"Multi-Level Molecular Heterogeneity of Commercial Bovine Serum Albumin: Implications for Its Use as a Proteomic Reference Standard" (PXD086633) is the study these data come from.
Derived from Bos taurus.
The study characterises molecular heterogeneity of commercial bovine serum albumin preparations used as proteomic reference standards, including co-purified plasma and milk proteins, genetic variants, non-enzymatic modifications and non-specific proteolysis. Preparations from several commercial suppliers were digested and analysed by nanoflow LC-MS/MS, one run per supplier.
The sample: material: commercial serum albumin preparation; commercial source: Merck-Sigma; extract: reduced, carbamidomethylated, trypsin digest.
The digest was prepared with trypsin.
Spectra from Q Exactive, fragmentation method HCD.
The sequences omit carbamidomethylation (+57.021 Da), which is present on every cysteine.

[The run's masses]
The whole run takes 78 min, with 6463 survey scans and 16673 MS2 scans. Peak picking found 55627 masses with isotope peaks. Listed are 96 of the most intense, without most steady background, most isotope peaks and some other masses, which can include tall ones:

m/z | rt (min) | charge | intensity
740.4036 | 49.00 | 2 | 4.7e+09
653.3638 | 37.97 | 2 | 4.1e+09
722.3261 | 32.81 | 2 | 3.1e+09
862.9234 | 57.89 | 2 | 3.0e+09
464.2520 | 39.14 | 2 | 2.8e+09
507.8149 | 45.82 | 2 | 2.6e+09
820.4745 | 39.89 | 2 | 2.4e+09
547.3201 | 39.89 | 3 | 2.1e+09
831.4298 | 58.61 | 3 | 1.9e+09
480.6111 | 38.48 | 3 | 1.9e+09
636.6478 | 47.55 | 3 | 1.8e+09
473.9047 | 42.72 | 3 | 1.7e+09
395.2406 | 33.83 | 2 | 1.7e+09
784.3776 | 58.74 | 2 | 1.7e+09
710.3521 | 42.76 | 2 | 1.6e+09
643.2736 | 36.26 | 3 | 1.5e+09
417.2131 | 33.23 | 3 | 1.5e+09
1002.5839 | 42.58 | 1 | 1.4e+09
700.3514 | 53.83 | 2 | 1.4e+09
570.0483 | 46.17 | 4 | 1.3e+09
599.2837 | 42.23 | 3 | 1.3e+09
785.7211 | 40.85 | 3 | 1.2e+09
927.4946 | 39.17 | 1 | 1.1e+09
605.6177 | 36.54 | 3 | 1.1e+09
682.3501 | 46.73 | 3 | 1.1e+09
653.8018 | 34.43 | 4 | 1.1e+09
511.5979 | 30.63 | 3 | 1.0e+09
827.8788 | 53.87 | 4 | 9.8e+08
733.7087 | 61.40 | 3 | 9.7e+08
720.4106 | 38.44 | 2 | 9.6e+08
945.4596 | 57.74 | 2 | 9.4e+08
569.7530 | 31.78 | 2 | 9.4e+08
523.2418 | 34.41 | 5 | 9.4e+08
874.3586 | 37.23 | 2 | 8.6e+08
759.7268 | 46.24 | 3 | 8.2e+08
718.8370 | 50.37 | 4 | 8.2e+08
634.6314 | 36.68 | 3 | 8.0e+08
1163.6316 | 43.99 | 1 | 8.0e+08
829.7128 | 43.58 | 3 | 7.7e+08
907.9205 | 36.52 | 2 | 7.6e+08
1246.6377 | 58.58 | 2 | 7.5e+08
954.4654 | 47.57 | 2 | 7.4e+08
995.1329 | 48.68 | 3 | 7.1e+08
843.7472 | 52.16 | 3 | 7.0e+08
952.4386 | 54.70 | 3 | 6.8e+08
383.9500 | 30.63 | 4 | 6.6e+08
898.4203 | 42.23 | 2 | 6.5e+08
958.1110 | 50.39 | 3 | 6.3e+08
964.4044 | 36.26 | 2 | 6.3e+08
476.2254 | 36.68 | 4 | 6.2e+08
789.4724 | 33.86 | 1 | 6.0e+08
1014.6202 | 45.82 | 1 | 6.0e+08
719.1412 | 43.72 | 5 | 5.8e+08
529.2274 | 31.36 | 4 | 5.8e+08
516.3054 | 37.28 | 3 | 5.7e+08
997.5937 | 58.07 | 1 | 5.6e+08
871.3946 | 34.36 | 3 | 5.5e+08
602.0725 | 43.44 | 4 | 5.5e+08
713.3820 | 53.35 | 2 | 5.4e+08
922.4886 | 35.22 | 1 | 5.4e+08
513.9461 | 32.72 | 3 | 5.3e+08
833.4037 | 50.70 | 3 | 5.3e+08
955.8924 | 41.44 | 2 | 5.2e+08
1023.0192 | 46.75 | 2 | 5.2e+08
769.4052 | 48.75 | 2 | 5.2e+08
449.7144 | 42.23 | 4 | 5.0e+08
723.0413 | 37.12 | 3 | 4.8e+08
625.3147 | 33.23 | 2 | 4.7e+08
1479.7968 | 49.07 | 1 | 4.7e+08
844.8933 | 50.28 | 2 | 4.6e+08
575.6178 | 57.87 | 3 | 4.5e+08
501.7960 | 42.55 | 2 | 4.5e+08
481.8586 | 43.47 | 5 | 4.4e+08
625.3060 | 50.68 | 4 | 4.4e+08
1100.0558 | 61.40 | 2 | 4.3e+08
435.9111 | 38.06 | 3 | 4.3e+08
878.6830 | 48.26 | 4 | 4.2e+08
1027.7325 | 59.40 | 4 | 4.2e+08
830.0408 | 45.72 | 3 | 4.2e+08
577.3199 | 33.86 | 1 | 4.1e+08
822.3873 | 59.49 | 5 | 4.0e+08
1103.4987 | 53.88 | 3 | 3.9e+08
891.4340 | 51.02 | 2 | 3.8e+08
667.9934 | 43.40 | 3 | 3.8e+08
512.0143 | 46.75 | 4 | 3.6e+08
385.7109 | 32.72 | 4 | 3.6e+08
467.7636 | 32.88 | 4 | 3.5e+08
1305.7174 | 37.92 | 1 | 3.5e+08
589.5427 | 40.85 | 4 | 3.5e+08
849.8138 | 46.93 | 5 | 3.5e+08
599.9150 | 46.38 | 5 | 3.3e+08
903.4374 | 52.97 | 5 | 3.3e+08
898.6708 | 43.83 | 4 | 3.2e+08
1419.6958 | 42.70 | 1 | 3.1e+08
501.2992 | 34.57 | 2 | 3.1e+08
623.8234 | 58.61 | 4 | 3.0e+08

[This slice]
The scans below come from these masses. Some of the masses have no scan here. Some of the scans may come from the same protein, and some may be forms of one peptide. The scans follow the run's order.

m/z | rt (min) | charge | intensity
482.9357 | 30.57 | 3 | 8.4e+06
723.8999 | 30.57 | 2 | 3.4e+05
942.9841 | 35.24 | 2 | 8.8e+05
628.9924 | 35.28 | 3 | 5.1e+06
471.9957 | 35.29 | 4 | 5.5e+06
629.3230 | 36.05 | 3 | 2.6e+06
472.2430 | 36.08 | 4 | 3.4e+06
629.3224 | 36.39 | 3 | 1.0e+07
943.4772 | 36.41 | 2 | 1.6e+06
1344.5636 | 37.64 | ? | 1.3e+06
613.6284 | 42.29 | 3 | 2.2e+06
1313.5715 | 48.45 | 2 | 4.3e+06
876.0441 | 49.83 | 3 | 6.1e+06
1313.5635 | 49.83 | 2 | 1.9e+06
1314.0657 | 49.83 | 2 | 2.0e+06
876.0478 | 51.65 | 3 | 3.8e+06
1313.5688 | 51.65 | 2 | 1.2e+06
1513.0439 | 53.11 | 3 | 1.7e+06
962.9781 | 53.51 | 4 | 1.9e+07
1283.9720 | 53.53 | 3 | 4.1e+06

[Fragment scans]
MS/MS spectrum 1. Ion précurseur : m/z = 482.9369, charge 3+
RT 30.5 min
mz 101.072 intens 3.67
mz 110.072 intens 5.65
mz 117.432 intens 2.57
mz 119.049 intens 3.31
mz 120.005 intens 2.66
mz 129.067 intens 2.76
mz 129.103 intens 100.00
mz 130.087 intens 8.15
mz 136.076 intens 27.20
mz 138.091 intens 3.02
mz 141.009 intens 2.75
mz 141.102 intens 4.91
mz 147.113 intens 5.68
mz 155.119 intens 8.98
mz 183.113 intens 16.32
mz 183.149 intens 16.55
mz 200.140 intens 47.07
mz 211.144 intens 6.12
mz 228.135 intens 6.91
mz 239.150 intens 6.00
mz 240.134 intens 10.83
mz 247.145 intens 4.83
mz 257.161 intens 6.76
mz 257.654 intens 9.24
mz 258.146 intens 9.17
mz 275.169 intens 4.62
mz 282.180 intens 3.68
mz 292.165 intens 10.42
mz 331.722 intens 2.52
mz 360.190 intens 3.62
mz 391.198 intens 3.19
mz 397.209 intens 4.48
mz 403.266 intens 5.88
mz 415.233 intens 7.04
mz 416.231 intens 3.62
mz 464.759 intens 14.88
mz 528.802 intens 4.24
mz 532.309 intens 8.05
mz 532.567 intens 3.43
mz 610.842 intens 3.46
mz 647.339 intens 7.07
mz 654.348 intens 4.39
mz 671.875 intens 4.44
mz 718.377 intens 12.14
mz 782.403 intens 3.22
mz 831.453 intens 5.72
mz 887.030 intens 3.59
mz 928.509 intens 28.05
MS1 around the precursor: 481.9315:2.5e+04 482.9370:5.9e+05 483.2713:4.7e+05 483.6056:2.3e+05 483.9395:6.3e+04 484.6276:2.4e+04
Annotation: {"147.113": "y1", "275.169": "y2", "138.091": "y2^2", "403.266": "y3", "532.309": "y4", "647.339": "y5", "718.377": "y6", "831.453": "y7", "416.231": "y7^2", "928.509": "y8", "464.759": "y8^2", "528.802": "y9^2", "228.135": "b2", "391.198": "b3", "129.103": "y1-18", "130.087": "y1-17", "257.161": "y2-18", "258.146": "y2-17", "257.654": "y4-18^2", "200.140": "a2", "183.149": "int PL-28", "211.144": "int PL", "282.180": "int PLA", "292.165": "int YK", "397.209": "int PLAD", "654.348": "int PLADEK", "101.072": "Q immonium", "136.076": "Y immonium"}
Sequences that fit: {"NLYKPLADEKQK": "confident"}
Protein: CD5 molecule like (CD5L, A6QNW7)

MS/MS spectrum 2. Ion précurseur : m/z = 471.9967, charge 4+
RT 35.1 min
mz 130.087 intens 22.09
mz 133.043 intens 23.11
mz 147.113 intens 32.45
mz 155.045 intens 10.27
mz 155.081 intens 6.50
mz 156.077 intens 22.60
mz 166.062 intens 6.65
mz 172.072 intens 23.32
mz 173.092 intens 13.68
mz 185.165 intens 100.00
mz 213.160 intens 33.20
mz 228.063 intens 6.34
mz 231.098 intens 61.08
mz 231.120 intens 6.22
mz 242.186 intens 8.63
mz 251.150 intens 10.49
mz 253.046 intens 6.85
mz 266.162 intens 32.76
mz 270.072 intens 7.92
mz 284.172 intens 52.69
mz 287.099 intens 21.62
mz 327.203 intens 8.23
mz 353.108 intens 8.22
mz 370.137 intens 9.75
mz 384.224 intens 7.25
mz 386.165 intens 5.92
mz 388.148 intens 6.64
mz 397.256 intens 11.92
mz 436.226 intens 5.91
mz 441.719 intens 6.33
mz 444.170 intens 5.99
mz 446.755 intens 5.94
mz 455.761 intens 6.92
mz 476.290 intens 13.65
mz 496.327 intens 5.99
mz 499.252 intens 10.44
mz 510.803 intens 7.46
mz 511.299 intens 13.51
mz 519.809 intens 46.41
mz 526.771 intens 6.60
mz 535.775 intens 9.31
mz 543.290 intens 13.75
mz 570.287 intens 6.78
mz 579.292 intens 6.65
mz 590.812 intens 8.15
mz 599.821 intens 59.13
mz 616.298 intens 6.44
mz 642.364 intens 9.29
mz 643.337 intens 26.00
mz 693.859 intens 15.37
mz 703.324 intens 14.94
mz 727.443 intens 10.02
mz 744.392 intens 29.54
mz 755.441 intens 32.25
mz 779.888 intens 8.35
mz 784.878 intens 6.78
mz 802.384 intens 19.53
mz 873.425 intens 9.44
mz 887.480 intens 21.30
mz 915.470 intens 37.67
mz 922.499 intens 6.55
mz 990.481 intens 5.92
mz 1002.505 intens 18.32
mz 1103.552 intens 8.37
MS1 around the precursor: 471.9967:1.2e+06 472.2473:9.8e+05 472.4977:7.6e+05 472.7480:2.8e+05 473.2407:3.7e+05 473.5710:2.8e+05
Annotation: {"147.113": "y1", "284.172": "y2", "397.256": "y3", "496.327": "y4", "476.290": "y8^2", "519.809": "y9^2", "599.821": "y10^2", "643.337": "y11^2", "693.859": "y12^2", "779.888": "y14^2", "213.160": "b2", "327.203": "b3", "384.224": "b4", "499.252": "b5", "130.087": "y1-17", "266.162": "y2-18", "510.803": "y9-18^2", "511.299": "y9-17^2", "590.812": "y10-18^2", "185.165": "a2", "172.072": "int NG", "251.150": "int LH", "287.099": "int NGD", "386.165": "int VNGD", "388.148": "int NGDT", "133.043": "C(cam) immonium"}
Sequences that fit: {"LVNGDTSCSGRLEVLHK": "confident"}
Protein: CD5 molecule like (CD5L, A6QNW7)

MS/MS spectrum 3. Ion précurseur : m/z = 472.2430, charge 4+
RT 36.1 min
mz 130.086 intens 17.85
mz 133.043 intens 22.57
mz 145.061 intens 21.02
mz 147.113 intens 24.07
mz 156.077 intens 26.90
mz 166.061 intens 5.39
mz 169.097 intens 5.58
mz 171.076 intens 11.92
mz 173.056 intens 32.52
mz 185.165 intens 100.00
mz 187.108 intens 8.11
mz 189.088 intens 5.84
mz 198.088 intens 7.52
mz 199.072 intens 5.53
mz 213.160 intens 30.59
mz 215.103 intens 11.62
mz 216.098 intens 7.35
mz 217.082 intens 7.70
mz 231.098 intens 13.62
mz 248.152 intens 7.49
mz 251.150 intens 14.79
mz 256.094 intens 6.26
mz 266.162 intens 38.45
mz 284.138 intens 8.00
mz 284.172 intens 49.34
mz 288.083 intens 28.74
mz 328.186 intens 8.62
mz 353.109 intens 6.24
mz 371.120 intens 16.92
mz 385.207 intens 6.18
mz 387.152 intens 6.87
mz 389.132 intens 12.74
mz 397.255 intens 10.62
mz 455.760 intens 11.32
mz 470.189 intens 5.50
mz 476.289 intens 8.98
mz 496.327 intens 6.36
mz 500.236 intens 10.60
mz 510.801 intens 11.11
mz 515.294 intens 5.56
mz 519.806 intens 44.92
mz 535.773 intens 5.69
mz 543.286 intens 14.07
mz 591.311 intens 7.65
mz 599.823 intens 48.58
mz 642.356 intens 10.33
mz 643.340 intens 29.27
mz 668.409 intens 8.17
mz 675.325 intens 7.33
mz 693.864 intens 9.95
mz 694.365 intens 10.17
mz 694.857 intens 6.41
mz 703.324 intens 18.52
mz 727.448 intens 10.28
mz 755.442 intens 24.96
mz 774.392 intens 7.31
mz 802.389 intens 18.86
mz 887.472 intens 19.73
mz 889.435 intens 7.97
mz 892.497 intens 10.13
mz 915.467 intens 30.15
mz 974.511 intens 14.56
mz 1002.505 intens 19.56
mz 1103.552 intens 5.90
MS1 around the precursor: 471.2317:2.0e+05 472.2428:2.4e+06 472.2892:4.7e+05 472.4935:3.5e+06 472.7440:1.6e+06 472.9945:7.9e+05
Relative to scan 2, the neutral mass is about 0.99 Da heavier. Recurring here: scan 2's y2, y3, y4, y8^2, y9^2, y10^2, y11^2 and y12^2. Moved by the same mass: that scan's b3 to 328.186, b4 to 385.207, b5 to 500.236.
Annotation: {"147.113": "y1", "284.172": "y2", "397.255": "y3", "496.327": "y4", "476.289": "y8^2", "519.806": "y9^2", "599.823": "y10^2", "643.340": "y11^2", "693.864": "y12^2", "213.160": "b2", "328.186": "b3", "385.207": "b4", "500.236": "b5", "130.086": "y1-17", "266.162": "y2-18", "510.801": "y9-18^2", "591.311": "y10-17^2", "185.165": "a2", "145.061": "int SG", "171.076": "int TS-18", "173.056": "int N[+0.9840]G", "187.108": "int VN[+0.9840]-28", "189.088": "int TS", "199.072": "int DT-18", "215.103": "int VN[+0.9840]", "217.082": "int DT", "251.150": "int LH", "288.083": "int N[+0.9840]GD", "387.152": "int VN[+0.9840]GD", "389.132": "int N[+0.9840]GDT", "133.043": "C(cam) immonium", "694.365": "y12^2 13C"}
Sequences that fit: {"LVN[+0.9840]GDTSCSGRLEVLHK": "confident"}
Protein: CD5 molecule like (CD5L, A6QNW7)

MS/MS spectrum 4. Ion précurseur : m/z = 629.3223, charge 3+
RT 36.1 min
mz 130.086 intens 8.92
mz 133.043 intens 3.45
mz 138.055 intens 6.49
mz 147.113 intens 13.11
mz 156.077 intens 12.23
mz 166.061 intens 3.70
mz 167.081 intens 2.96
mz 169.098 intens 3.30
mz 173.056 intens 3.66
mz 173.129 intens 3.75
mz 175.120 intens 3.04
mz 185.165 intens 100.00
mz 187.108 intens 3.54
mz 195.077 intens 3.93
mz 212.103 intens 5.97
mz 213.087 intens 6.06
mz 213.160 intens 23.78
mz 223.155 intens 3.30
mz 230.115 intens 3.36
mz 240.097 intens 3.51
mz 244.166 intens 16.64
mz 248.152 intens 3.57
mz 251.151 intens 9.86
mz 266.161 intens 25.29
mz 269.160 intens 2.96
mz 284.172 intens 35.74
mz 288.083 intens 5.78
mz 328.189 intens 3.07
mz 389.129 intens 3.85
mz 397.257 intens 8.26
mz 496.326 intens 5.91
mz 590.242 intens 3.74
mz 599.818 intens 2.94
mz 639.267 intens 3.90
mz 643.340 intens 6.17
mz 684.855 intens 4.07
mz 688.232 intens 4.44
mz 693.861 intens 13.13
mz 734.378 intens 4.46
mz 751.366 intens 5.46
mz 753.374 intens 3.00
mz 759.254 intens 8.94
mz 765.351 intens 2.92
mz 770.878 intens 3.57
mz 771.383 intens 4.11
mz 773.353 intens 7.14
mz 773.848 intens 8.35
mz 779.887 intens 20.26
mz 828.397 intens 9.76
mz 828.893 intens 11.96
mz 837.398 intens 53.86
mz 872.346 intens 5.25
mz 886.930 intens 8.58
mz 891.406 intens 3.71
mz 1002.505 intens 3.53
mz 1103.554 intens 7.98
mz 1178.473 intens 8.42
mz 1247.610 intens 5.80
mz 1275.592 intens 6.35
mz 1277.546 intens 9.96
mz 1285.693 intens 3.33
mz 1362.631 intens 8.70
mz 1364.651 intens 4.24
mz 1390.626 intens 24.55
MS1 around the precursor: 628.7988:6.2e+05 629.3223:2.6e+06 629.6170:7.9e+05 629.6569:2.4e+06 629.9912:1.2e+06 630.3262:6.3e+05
The same neutral mass as scan 3, in a different charge state and at about the same time. Recurring here: scan 3's b3, y1, y2, y3, y4, y10^2, y11^2 and y12^2.
Annotation: {"147.113": "y1", "284.172": "y2", "397.257": "y3", "496.326": "y4", "599.818": "y10^2", "643.340": "y11^2", "693.861": "y12^2", "751.366": "y13^2", "779.887": "y14^2", "837.398": "y15^2", "886.930": "y16^2", "213.160": "b2", "328.189": "b3", "1390.626": "b13", "130.086": "y1-17", "266.161": "y2-18", "684.855": "y12-18^2", "770.878": "y14-18^2", "771.383": "y14-17^2", "828.397": "y15-18^2", "828.893": "y15-17^2", "185.165": "a2", "1362.631": "a13", "173.056": "int N[+0.9840]G", "223.155": "int LH-28", "251.151": "int LH", "288.083": "int N[+0.9840]GD", "389.129": "int N[+0.9840]GDT", "133.043": "C(cam) immonium"}
Sequences that fit: {"LVN[+0.9840]GDTSCSGRLEVLHK": "confident"}
Protein: CD5 molecule like (CD5L, A6QNW7)

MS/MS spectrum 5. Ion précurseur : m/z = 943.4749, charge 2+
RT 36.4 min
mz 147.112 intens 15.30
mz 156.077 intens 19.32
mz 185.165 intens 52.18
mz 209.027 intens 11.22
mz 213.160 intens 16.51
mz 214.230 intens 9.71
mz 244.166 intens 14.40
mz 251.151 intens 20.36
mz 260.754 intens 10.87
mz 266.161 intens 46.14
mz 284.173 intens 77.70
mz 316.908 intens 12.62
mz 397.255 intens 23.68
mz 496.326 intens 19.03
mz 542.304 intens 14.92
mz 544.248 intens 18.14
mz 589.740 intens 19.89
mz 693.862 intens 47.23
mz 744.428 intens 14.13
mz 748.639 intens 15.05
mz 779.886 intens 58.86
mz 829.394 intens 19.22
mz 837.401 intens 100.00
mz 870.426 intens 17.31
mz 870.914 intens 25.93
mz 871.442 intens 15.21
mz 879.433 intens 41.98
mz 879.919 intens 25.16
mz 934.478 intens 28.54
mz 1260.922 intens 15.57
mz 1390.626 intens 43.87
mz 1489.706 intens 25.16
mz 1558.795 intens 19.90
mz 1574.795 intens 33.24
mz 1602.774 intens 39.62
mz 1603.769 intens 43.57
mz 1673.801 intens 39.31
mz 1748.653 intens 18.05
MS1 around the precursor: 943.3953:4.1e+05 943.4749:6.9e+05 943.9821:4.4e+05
The same neutral mass as scan 3, in a different charge state and at about the same time. The peaks in common include that scan's b2, y1, y2, y3, y4 and y12^2.
Annotation: {"147.112": "y1", "284.173": "y2", "397.255": "y3", "496.326": "y4", "693.862": "y12^2", "779.886": "y14^2", "1673.801": "y15", "837.401": "y15^2", "213.160": "b2", "1390.626": "b13", "1489.706": "b14", "1602.774": "b15", "870.426": "b16^2", "266.161": "y2-18", "185.165": "a2", "1574.795": "a15", "934.478": "p-18^2", "251.151": "int LH", "1603.769": "b15 13C"}
Sequences that fit: {"LVN[+0.9840]GDTSCSGRLEVLHK": "probable"}
Protein: CD5 molecule like (CD5L, A6QNW7)

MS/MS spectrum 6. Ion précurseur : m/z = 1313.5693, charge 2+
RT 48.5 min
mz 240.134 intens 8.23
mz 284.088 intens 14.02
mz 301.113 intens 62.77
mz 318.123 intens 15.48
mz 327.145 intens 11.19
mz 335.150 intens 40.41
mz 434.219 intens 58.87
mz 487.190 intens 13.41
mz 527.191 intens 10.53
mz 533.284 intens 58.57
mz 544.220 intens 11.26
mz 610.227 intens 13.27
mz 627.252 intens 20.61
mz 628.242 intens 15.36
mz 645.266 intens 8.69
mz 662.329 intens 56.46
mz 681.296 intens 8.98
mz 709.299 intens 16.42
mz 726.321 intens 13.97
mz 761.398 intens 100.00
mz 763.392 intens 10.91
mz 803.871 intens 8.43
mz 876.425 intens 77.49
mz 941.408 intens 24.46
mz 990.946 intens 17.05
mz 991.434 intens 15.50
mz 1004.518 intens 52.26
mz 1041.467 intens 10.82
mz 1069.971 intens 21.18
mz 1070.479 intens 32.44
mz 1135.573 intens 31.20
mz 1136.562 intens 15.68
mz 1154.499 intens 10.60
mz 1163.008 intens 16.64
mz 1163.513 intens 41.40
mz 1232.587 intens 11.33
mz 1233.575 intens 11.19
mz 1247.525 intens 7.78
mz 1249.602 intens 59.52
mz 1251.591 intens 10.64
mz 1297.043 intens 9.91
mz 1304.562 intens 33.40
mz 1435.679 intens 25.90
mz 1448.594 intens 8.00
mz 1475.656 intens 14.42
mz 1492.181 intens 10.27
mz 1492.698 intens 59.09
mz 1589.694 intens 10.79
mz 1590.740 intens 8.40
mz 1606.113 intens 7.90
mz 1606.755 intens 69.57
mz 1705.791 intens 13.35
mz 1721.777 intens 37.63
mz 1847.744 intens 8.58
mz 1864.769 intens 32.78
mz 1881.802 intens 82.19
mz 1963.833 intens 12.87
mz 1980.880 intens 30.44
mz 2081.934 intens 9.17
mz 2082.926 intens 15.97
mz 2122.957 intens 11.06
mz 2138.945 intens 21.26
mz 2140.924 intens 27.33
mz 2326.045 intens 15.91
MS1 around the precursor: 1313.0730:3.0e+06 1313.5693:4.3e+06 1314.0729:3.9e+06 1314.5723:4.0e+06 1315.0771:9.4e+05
Annotation: {"335.150": "y2", "434.219": "y3", "533.284": "y4", "662.329": "y5", "761.398": "y6", "876.425": "y7", "1004.518": "y8", "1135.573": "y9", "1249.602": "y10", "1435.679": "y11", "1492.698": "y12", "1606.755": "y13", "803.871": "y13^2", "1721.777": "y14", "1881.802": "y15", "941.408": "y15^2", "1980.880": "y16", "990.946": "y16^2", "2081.934": "y17", "1041.467": "y17^2", "2138.945": "y18", "1069.971": "y18^2", "1163.008": "y19^2", "301.113": "b3", "487.190": "b4", "544.220": "b5", "645.266": "b6", "1864.769": "b16", "1963.833": "b17", "318.123": "y2-17", "1232.587": "y10-17", "1475.656": "y12-17", "1589.694": "y13-17", "1154.499": "y19-17^2", "1247.525": "y21-17^2", "284.088": "b3-17", "527.191": "b5-17", "627.252": "b6-18", "628.242": "b6-17", "726.321": "b7-18", "1847.744": "b16-17", "1304.562": "p-17^2", "1070.479": "y18^2 13C", "1163.513": "y19^2 13C", "2082.926": "y17 13C"}
Sequences that fit: {"NGEWGTVCDNGWNMKDVEVVCR as its M+1 isotope": "confident"}
Protein: CD5 molecule like (CD5L, A6QNW7)

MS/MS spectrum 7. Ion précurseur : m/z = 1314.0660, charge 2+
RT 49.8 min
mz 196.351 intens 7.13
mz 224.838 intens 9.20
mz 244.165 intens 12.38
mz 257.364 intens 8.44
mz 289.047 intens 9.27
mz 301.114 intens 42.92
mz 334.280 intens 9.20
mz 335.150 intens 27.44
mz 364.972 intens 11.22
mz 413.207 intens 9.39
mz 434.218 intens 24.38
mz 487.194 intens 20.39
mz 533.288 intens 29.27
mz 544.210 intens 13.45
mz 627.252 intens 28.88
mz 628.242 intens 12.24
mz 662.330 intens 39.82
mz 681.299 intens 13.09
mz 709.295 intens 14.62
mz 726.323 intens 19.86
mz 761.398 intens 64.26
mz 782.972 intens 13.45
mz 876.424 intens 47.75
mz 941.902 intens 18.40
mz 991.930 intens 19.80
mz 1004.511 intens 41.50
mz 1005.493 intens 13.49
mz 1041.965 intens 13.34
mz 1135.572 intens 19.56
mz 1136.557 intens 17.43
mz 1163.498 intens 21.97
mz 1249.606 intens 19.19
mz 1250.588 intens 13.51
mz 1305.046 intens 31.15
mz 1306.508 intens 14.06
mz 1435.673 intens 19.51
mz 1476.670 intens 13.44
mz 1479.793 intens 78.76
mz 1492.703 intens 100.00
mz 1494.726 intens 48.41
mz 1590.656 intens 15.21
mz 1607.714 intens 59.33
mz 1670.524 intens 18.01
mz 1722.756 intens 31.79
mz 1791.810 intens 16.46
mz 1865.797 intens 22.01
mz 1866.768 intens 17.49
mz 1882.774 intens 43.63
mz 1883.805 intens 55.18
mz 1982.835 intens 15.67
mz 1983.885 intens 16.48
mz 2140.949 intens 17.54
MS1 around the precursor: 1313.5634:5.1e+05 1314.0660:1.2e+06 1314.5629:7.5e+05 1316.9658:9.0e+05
Annotation: {"335.150": "y2", "434.218": "y3", "533.288": "y4", "662.330": "y5", "761.398": "y6", "876.424": "y7", "1004.511": "y8", "1135.572": "y9", "1249.606": "y10", "1435.673": "y11", "1492.703": "y12", "1607.714": "y13", "1722.756": "y14", "1882.774": "y15", "941.902": "y15^2", "1041.965": "y17^2", "1163.498": "y19^2", "301.114": "b3", "487.194": "b4", "544.210": "b5", "627.252": "b6-18", "628.242": "b6-17", "726.323": "b7-18", "1305.046": "p-17^2"}
Sequences that fit: {"NGEWGTVCDN[+0.9840]GWNMKDVEVVCR as its M+1 isotope": "probable"}
Protein: CD5 molecule like (CD5L, A6QNW7)

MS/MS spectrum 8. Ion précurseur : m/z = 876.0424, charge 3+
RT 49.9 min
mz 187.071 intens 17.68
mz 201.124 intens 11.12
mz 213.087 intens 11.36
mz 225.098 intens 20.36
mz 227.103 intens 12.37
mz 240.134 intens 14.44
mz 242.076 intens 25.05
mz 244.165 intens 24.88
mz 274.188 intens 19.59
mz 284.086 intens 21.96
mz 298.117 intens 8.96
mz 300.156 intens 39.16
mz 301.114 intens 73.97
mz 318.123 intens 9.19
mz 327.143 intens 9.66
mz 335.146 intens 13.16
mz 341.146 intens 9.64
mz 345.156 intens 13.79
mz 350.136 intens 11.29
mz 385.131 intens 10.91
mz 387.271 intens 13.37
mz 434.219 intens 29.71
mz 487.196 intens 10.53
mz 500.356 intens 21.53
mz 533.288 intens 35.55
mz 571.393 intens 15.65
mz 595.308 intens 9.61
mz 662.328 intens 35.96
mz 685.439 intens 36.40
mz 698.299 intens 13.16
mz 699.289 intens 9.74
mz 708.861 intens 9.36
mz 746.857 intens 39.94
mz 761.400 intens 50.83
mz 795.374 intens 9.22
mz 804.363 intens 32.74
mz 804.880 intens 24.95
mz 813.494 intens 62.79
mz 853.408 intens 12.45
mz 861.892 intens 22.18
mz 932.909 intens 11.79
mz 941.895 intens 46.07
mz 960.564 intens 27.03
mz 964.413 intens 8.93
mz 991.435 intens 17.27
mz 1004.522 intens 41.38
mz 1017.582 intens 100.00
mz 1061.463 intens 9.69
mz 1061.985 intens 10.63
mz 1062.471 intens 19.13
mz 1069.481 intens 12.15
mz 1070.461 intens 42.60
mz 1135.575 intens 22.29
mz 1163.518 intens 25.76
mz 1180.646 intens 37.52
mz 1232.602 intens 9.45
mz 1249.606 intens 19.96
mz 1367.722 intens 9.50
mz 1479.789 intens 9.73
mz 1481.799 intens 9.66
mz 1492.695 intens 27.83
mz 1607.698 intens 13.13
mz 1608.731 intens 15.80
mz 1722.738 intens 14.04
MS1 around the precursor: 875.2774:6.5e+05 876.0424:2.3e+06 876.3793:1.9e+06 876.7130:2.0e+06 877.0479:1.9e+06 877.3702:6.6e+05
Annotation: {"335.146": "y2", "434.219": "y3", "533.288": "y4", "662.328": "y5", "761.400": "y6", "1004.522": "y8", "1135.575": "y9", "1249.606": "y10", "1492.695": "y12", "746.857": "y12^2", "804.363": "y13^2", "1722.738": "y14", "861.892": "y14^2", "941.895": "y15^2", "991.435": "y16^2", "1070.461": "y18^2", "1163.518": "y19^2", "301.114": "b3", "487.196": "b4", "318.123": "y2-17", "795.374": "y13-18^2", "932.909": "y15-18^2", "1061.463": "y18-18^2", "284.086": "b3-17", "187.071": "int GE", "201.124": "int TV", "327.143": "int WGT-18", "345.156": "int WGT"}
Sequences that fit: {"NGEWGTVCDN[+0.9840]GWNMKDVEVVCR": "confident"}
Protein: CD5 molecule like (CD5L, A6QNW7)

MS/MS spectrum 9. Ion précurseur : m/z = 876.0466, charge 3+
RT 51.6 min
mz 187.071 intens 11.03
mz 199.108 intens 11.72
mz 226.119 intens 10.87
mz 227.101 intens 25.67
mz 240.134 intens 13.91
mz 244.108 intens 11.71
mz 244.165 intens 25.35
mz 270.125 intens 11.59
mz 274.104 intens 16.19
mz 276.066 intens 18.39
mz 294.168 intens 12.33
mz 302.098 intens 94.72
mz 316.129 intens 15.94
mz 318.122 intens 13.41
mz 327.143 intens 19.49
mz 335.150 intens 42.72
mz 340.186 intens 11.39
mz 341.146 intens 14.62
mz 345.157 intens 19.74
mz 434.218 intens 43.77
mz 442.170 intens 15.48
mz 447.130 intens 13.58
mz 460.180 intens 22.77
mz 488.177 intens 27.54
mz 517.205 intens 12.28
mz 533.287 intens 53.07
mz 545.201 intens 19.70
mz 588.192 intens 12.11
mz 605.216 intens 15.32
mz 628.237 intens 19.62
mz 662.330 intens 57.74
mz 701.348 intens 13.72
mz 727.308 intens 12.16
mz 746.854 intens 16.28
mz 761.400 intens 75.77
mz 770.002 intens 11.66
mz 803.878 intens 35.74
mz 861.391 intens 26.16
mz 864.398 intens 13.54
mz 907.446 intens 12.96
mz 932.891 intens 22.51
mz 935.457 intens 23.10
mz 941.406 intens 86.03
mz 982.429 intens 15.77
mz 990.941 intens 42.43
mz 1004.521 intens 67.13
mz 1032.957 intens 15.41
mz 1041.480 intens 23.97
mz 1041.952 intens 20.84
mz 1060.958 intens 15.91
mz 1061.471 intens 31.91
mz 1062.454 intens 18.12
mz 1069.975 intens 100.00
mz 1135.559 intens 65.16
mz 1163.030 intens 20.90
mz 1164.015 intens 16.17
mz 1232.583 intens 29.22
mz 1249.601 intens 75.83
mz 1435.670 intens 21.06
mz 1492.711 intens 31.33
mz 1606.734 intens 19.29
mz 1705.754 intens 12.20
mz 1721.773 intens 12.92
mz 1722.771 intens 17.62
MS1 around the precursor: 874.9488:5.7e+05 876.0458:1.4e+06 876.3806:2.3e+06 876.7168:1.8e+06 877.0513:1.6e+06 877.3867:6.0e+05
The same precursor as scan 8, but 2 min later. A modification may sit on another residue here, which would move the fragments between the two sites. Recurring here: scan 8's y4, y5, y6, y8, y9, y10, y12 and y12^2.
Annotation: {"335.150": "y2", "434.218": "y3", "533.287": "y4", "662.330": "y5", "761.400": "y6", "1004.521": "y8", "1135.559": "y9", "1249.601": "y10", "1492.711": "y12", "746.854": "y12^2", "1606.734": "y13", "803.878": "y13^2", "1721.773": "y14", "861.391": "y14^2", "941.406": "y15^2", "990.941": "y16^2", "1069.975": "y18^2", "302.098": "b3", "488.177": "b4", "545.201": "b5", "318.122": "y2-17", "1232.583": "y10-17", "932.891": "y15-17^2", "982.429": "y16-17^2", "1032.957": "y17-17^2", "1061.471": "y18-17^2", "628.237": "b6-18", "727.308": "b7-18", "274.104": "a3", "460.180": "a4", "517.205": "a5", "187.071": "int GE", "244.108": "int WG", "276.066": "int CD", "316.129": "int EW", "327.143": "int WGT-18", "345.157": "int WGT", "447.130": "int CDNG", "1722.771": "y14 13C"}
Sequences that fit: {"N[+0.9840]GEWGTVCDNGWNMKDVEVVCR": "probable"}
Protein: CD5 molecule like (CD5L, A6QNW7)

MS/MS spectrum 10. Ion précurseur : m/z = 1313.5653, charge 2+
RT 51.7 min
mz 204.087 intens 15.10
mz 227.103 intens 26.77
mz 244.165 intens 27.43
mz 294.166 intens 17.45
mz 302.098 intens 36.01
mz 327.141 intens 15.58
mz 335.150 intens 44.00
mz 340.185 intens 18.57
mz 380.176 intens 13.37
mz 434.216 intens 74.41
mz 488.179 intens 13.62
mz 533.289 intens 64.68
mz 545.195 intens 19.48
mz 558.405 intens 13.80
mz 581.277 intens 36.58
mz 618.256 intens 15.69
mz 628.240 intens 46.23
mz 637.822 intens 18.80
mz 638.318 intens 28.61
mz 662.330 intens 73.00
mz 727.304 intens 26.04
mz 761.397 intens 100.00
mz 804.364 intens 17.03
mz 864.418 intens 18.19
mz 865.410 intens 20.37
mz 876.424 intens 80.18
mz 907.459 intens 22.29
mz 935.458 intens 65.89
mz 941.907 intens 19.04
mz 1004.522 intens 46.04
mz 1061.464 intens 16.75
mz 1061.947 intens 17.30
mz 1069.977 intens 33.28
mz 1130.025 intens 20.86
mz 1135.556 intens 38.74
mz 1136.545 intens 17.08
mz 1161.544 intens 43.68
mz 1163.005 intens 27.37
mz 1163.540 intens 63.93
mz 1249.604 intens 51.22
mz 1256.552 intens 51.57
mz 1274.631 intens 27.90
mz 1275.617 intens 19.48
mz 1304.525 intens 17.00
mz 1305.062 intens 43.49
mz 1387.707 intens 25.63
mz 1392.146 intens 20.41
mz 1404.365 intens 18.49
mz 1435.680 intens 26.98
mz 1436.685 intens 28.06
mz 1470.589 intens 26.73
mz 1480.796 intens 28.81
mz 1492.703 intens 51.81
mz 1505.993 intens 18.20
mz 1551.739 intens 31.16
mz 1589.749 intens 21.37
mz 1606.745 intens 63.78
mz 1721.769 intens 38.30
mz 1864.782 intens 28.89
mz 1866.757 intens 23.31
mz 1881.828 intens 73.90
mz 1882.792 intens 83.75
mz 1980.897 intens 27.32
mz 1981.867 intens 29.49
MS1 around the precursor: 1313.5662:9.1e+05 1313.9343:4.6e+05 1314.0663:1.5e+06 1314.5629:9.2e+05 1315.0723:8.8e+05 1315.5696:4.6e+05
Same neutral mass as scan 9, at another charge and at about the same time. The peaks in common include scan 9's y6, y8, y9, y10, y12, y13, y14 and y18^2.
Annotation: {"335.150": "y2", "434.216": "y3", "533.289": "y4", "662.330": "y5", "761.397": "y6", "876.424": "y7", "1004.522": "y8", "1135.556": "y9", "1249.604": "y10", "1435.680": "y11", "1492.703": "y12", "1606.745": "y13", "1721.769": "y14", "1881.828": "y15", "1980.897": "y16", "1069.977": "y18^2", "1163.005": "y19^2", "302.098": "b3", "488.179": "b4", "545.195": "b5", "1864.782": "y15-17", "1061.464": "y18-17^2", "628.240": "b6-18", "727.304": "b7-18", "1305.062": "p-17^2", "1436.685": "y11 13C"}
Sequences that fit: {"N[+0.9840]GEWGTVCDNGWNMKDVEVVCR": "probable"}
Protein: CD5 molecule like (CD5L, A6QNW7)

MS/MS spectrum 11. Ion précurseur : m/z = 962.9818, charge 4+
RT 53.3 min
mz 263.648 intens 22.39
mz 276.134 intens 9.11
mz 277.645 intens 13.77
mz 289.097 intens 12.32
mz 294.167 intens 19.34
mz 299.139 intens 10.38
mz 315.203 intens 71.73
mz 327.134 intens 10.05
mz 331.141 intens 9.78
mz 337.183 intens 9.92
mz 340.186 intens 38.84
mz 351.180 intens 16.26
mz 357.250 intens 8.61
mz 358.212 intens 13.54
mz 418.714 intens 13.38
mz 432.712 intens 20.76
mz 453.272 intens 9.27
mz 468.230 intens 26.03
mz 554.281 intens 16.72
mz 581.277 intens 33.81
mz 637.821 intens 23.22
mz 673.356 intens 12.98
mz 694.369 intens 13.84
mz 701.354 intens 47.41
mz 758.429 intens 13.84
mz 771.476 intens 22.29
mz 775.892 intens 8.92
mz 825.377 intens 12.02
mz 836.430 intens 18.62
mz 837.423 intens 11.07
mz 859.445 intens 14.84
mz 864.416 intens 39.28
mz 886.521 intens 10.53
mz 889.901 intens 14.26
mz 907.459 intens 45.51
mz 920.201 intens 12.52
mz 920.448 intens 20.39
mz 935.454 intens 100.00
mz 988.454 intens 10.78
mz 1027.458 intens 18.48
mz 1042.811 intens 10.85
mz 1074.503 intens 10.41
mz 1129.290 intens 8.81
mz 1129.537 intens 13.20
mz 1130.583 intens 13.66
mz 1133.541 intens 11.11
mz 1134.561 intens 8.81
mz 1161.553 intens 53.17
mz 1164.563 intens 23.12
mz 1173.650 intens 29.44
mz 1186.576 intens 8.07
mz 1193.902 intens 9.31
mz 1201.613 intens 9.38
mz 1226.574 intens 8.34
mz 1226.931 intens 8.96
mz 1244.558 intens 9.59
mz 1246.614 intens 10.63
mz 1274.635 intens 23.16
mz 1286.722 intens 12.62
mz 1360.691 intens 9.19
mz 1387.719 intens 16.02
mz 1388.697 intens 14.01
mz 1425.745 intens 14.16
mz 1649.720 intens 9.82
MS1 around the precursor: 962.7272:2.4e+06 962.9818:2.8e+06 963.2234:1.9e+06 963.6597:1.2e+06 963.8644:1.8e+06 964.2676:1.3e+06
Annotation: {"315.203": "y3", "771.476": "y7", "1173.650": "y11", "1286.722": "y12"}
Sequences that fit: {"GIWGSVCDDGWAKKEEQVVCQQLGCGKPIFVPAK as its M+2 isotope": "possible"}
Protein: CD5 molecule like (CD5L, A6QNW7), if the peptide is right

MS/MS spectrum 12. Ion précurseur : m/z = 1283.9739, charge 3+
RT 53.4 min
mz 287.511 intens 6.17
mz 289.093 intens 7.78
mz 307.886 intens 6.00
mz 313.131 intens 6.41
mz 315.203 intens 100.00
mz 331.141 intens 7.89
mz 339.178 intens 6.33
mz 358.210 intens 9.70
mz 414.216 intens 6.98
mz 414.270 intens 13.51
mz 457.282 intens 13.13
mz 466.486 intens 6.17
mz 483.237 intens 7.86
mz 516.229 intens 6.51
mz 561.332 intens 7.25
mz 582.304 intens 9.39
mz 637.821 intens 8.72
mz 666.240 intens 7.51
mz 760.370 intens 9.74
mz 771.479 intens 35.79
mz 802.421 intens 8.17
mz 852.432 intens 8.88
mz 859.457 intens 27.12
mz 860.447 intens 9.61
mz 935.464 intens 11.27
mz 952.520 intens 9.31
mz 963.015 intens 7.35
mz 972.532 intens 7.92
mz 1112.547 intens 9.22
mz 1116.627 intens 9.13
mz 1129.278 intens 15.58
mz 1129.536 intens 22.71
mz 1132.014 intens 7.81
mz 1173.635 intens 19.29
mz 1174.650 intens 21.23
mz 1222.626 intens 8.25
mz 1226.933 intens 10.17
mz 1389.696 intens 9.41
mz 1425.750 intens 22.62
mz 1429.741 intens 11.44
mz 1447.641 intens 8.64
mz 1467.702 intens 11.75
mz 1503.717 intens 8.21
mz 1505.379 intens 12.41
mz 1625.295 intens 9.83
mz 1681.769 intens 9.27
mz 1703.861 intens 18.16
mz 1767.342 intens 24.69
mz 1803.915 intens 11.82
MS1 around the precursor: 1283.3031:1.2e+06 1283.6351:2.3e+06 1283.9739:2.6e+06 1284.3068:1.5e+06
Annotation: {"315.203": "y3", "414.270": "y4", "561.332": "y5", "771.479": "y7", "1116.627": "y10", "1173.635": "y11", "1703.861": "y15", "852.432": "y15^2", "1429.741": "y25^2", "414.216": "b4", "1767.342": "b31^2", "339.178": "b3-18", "483.237": "b5-18", "582.304": "b6-18", "313.131": "int WGS-18", "331.141": "int WGS", "358.210": "int PIF", "457.282": "int PIFV"}
Sequences that fit: {"GIWGSVCDDGWAKKEEQVVCQQ[+0.9840]LGCGKPIFVPAK as its M+2 isotope": "possible", "GIWGSVCDDGWAKKEEQVVCQ[+0.9840]QLGCGKPIFVPAK as its M+2 isotope": "possible"}
Protein: CD5 molecule like (CD5L, A6QNW7)

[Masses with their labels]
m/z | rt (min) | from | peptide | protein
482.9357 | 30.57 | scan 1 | NLYKPLADEKQK | CD5L
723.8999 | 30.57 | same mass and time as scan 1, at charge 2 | NLYKPLADEKQK | CD5L
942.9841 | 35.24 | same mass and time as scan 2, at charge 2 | LVNGDTSCSGRLEVLHK | CD5L
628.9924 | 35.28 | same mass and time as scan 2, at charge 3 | LVNGDTSCSGRLEVLHK | CD5L
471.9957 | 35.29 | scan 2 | LVNGDTSCSGRLEVLHK | CD5L
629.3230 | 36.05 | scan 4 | LVN[+0.9840]GDTSCSGRLEVLHK | CD5L
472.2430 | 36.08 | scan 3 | LVN[+0.9840]GDTSCSGRLEVLHK | CD5L
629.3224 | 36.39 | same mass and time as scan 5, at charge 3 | LVN[+0.9840]GDTSCSGRLEVLHK | CD5L
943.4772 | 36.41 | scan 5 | LVN[+0.9840]GDTSCSGRLEVLHK | CD5L
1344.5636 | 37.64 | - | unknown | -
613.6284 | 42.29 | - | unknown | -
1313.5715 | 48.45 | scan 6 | NGEWGTVCDNGWNMKDVEVVCR as its M+1 isotope | CD5L
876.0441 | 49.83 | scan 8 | NGEWGTVCDN[+0.9840]GWNMKDVEVVCR | CD5L
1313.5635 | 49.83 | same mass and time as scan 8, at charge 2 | NGEWGTVCDN[+0.9840]GWNMKDVEVVCR | CD5L
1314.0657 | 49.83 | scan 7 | NGEWGTVCDN[+0.9840]GWNMKDVEVVCR as its M+1 isotope | CD5L
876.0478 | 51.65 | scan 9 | N[+0.9840]GEWGTVCDNGWNMKDVEVVCR | CD5L
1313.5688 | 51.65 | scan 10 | N[+0.9840]GEWGTVCDNGWNMKDVEVVCR | CD5L
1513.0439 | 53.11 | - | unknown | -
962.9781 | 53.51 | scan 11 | GIWGSVCDDGWAKKEEQVVCQQLGCGKPIFVPAK as its M+2 isotope (uncertain) | CD5L, if the peptide is right
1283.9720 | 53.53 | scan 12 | GIWGSVCDDGWAKKEEQVVCQQ[+0.9840]LGCGKPIFVPAK as its M+2 isotope (uncertain) | CD5L

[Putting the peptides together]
- Scans 1, 2, 3, 4, 5, 6, 7, 8, 9, 10 and 12: 4 peptides of CD5 molecule like (CD5L, A6QNW7). These scans cover residues 77-88, 150-171 and 345-395 of its 451 residues. Scan 11 may belong here too.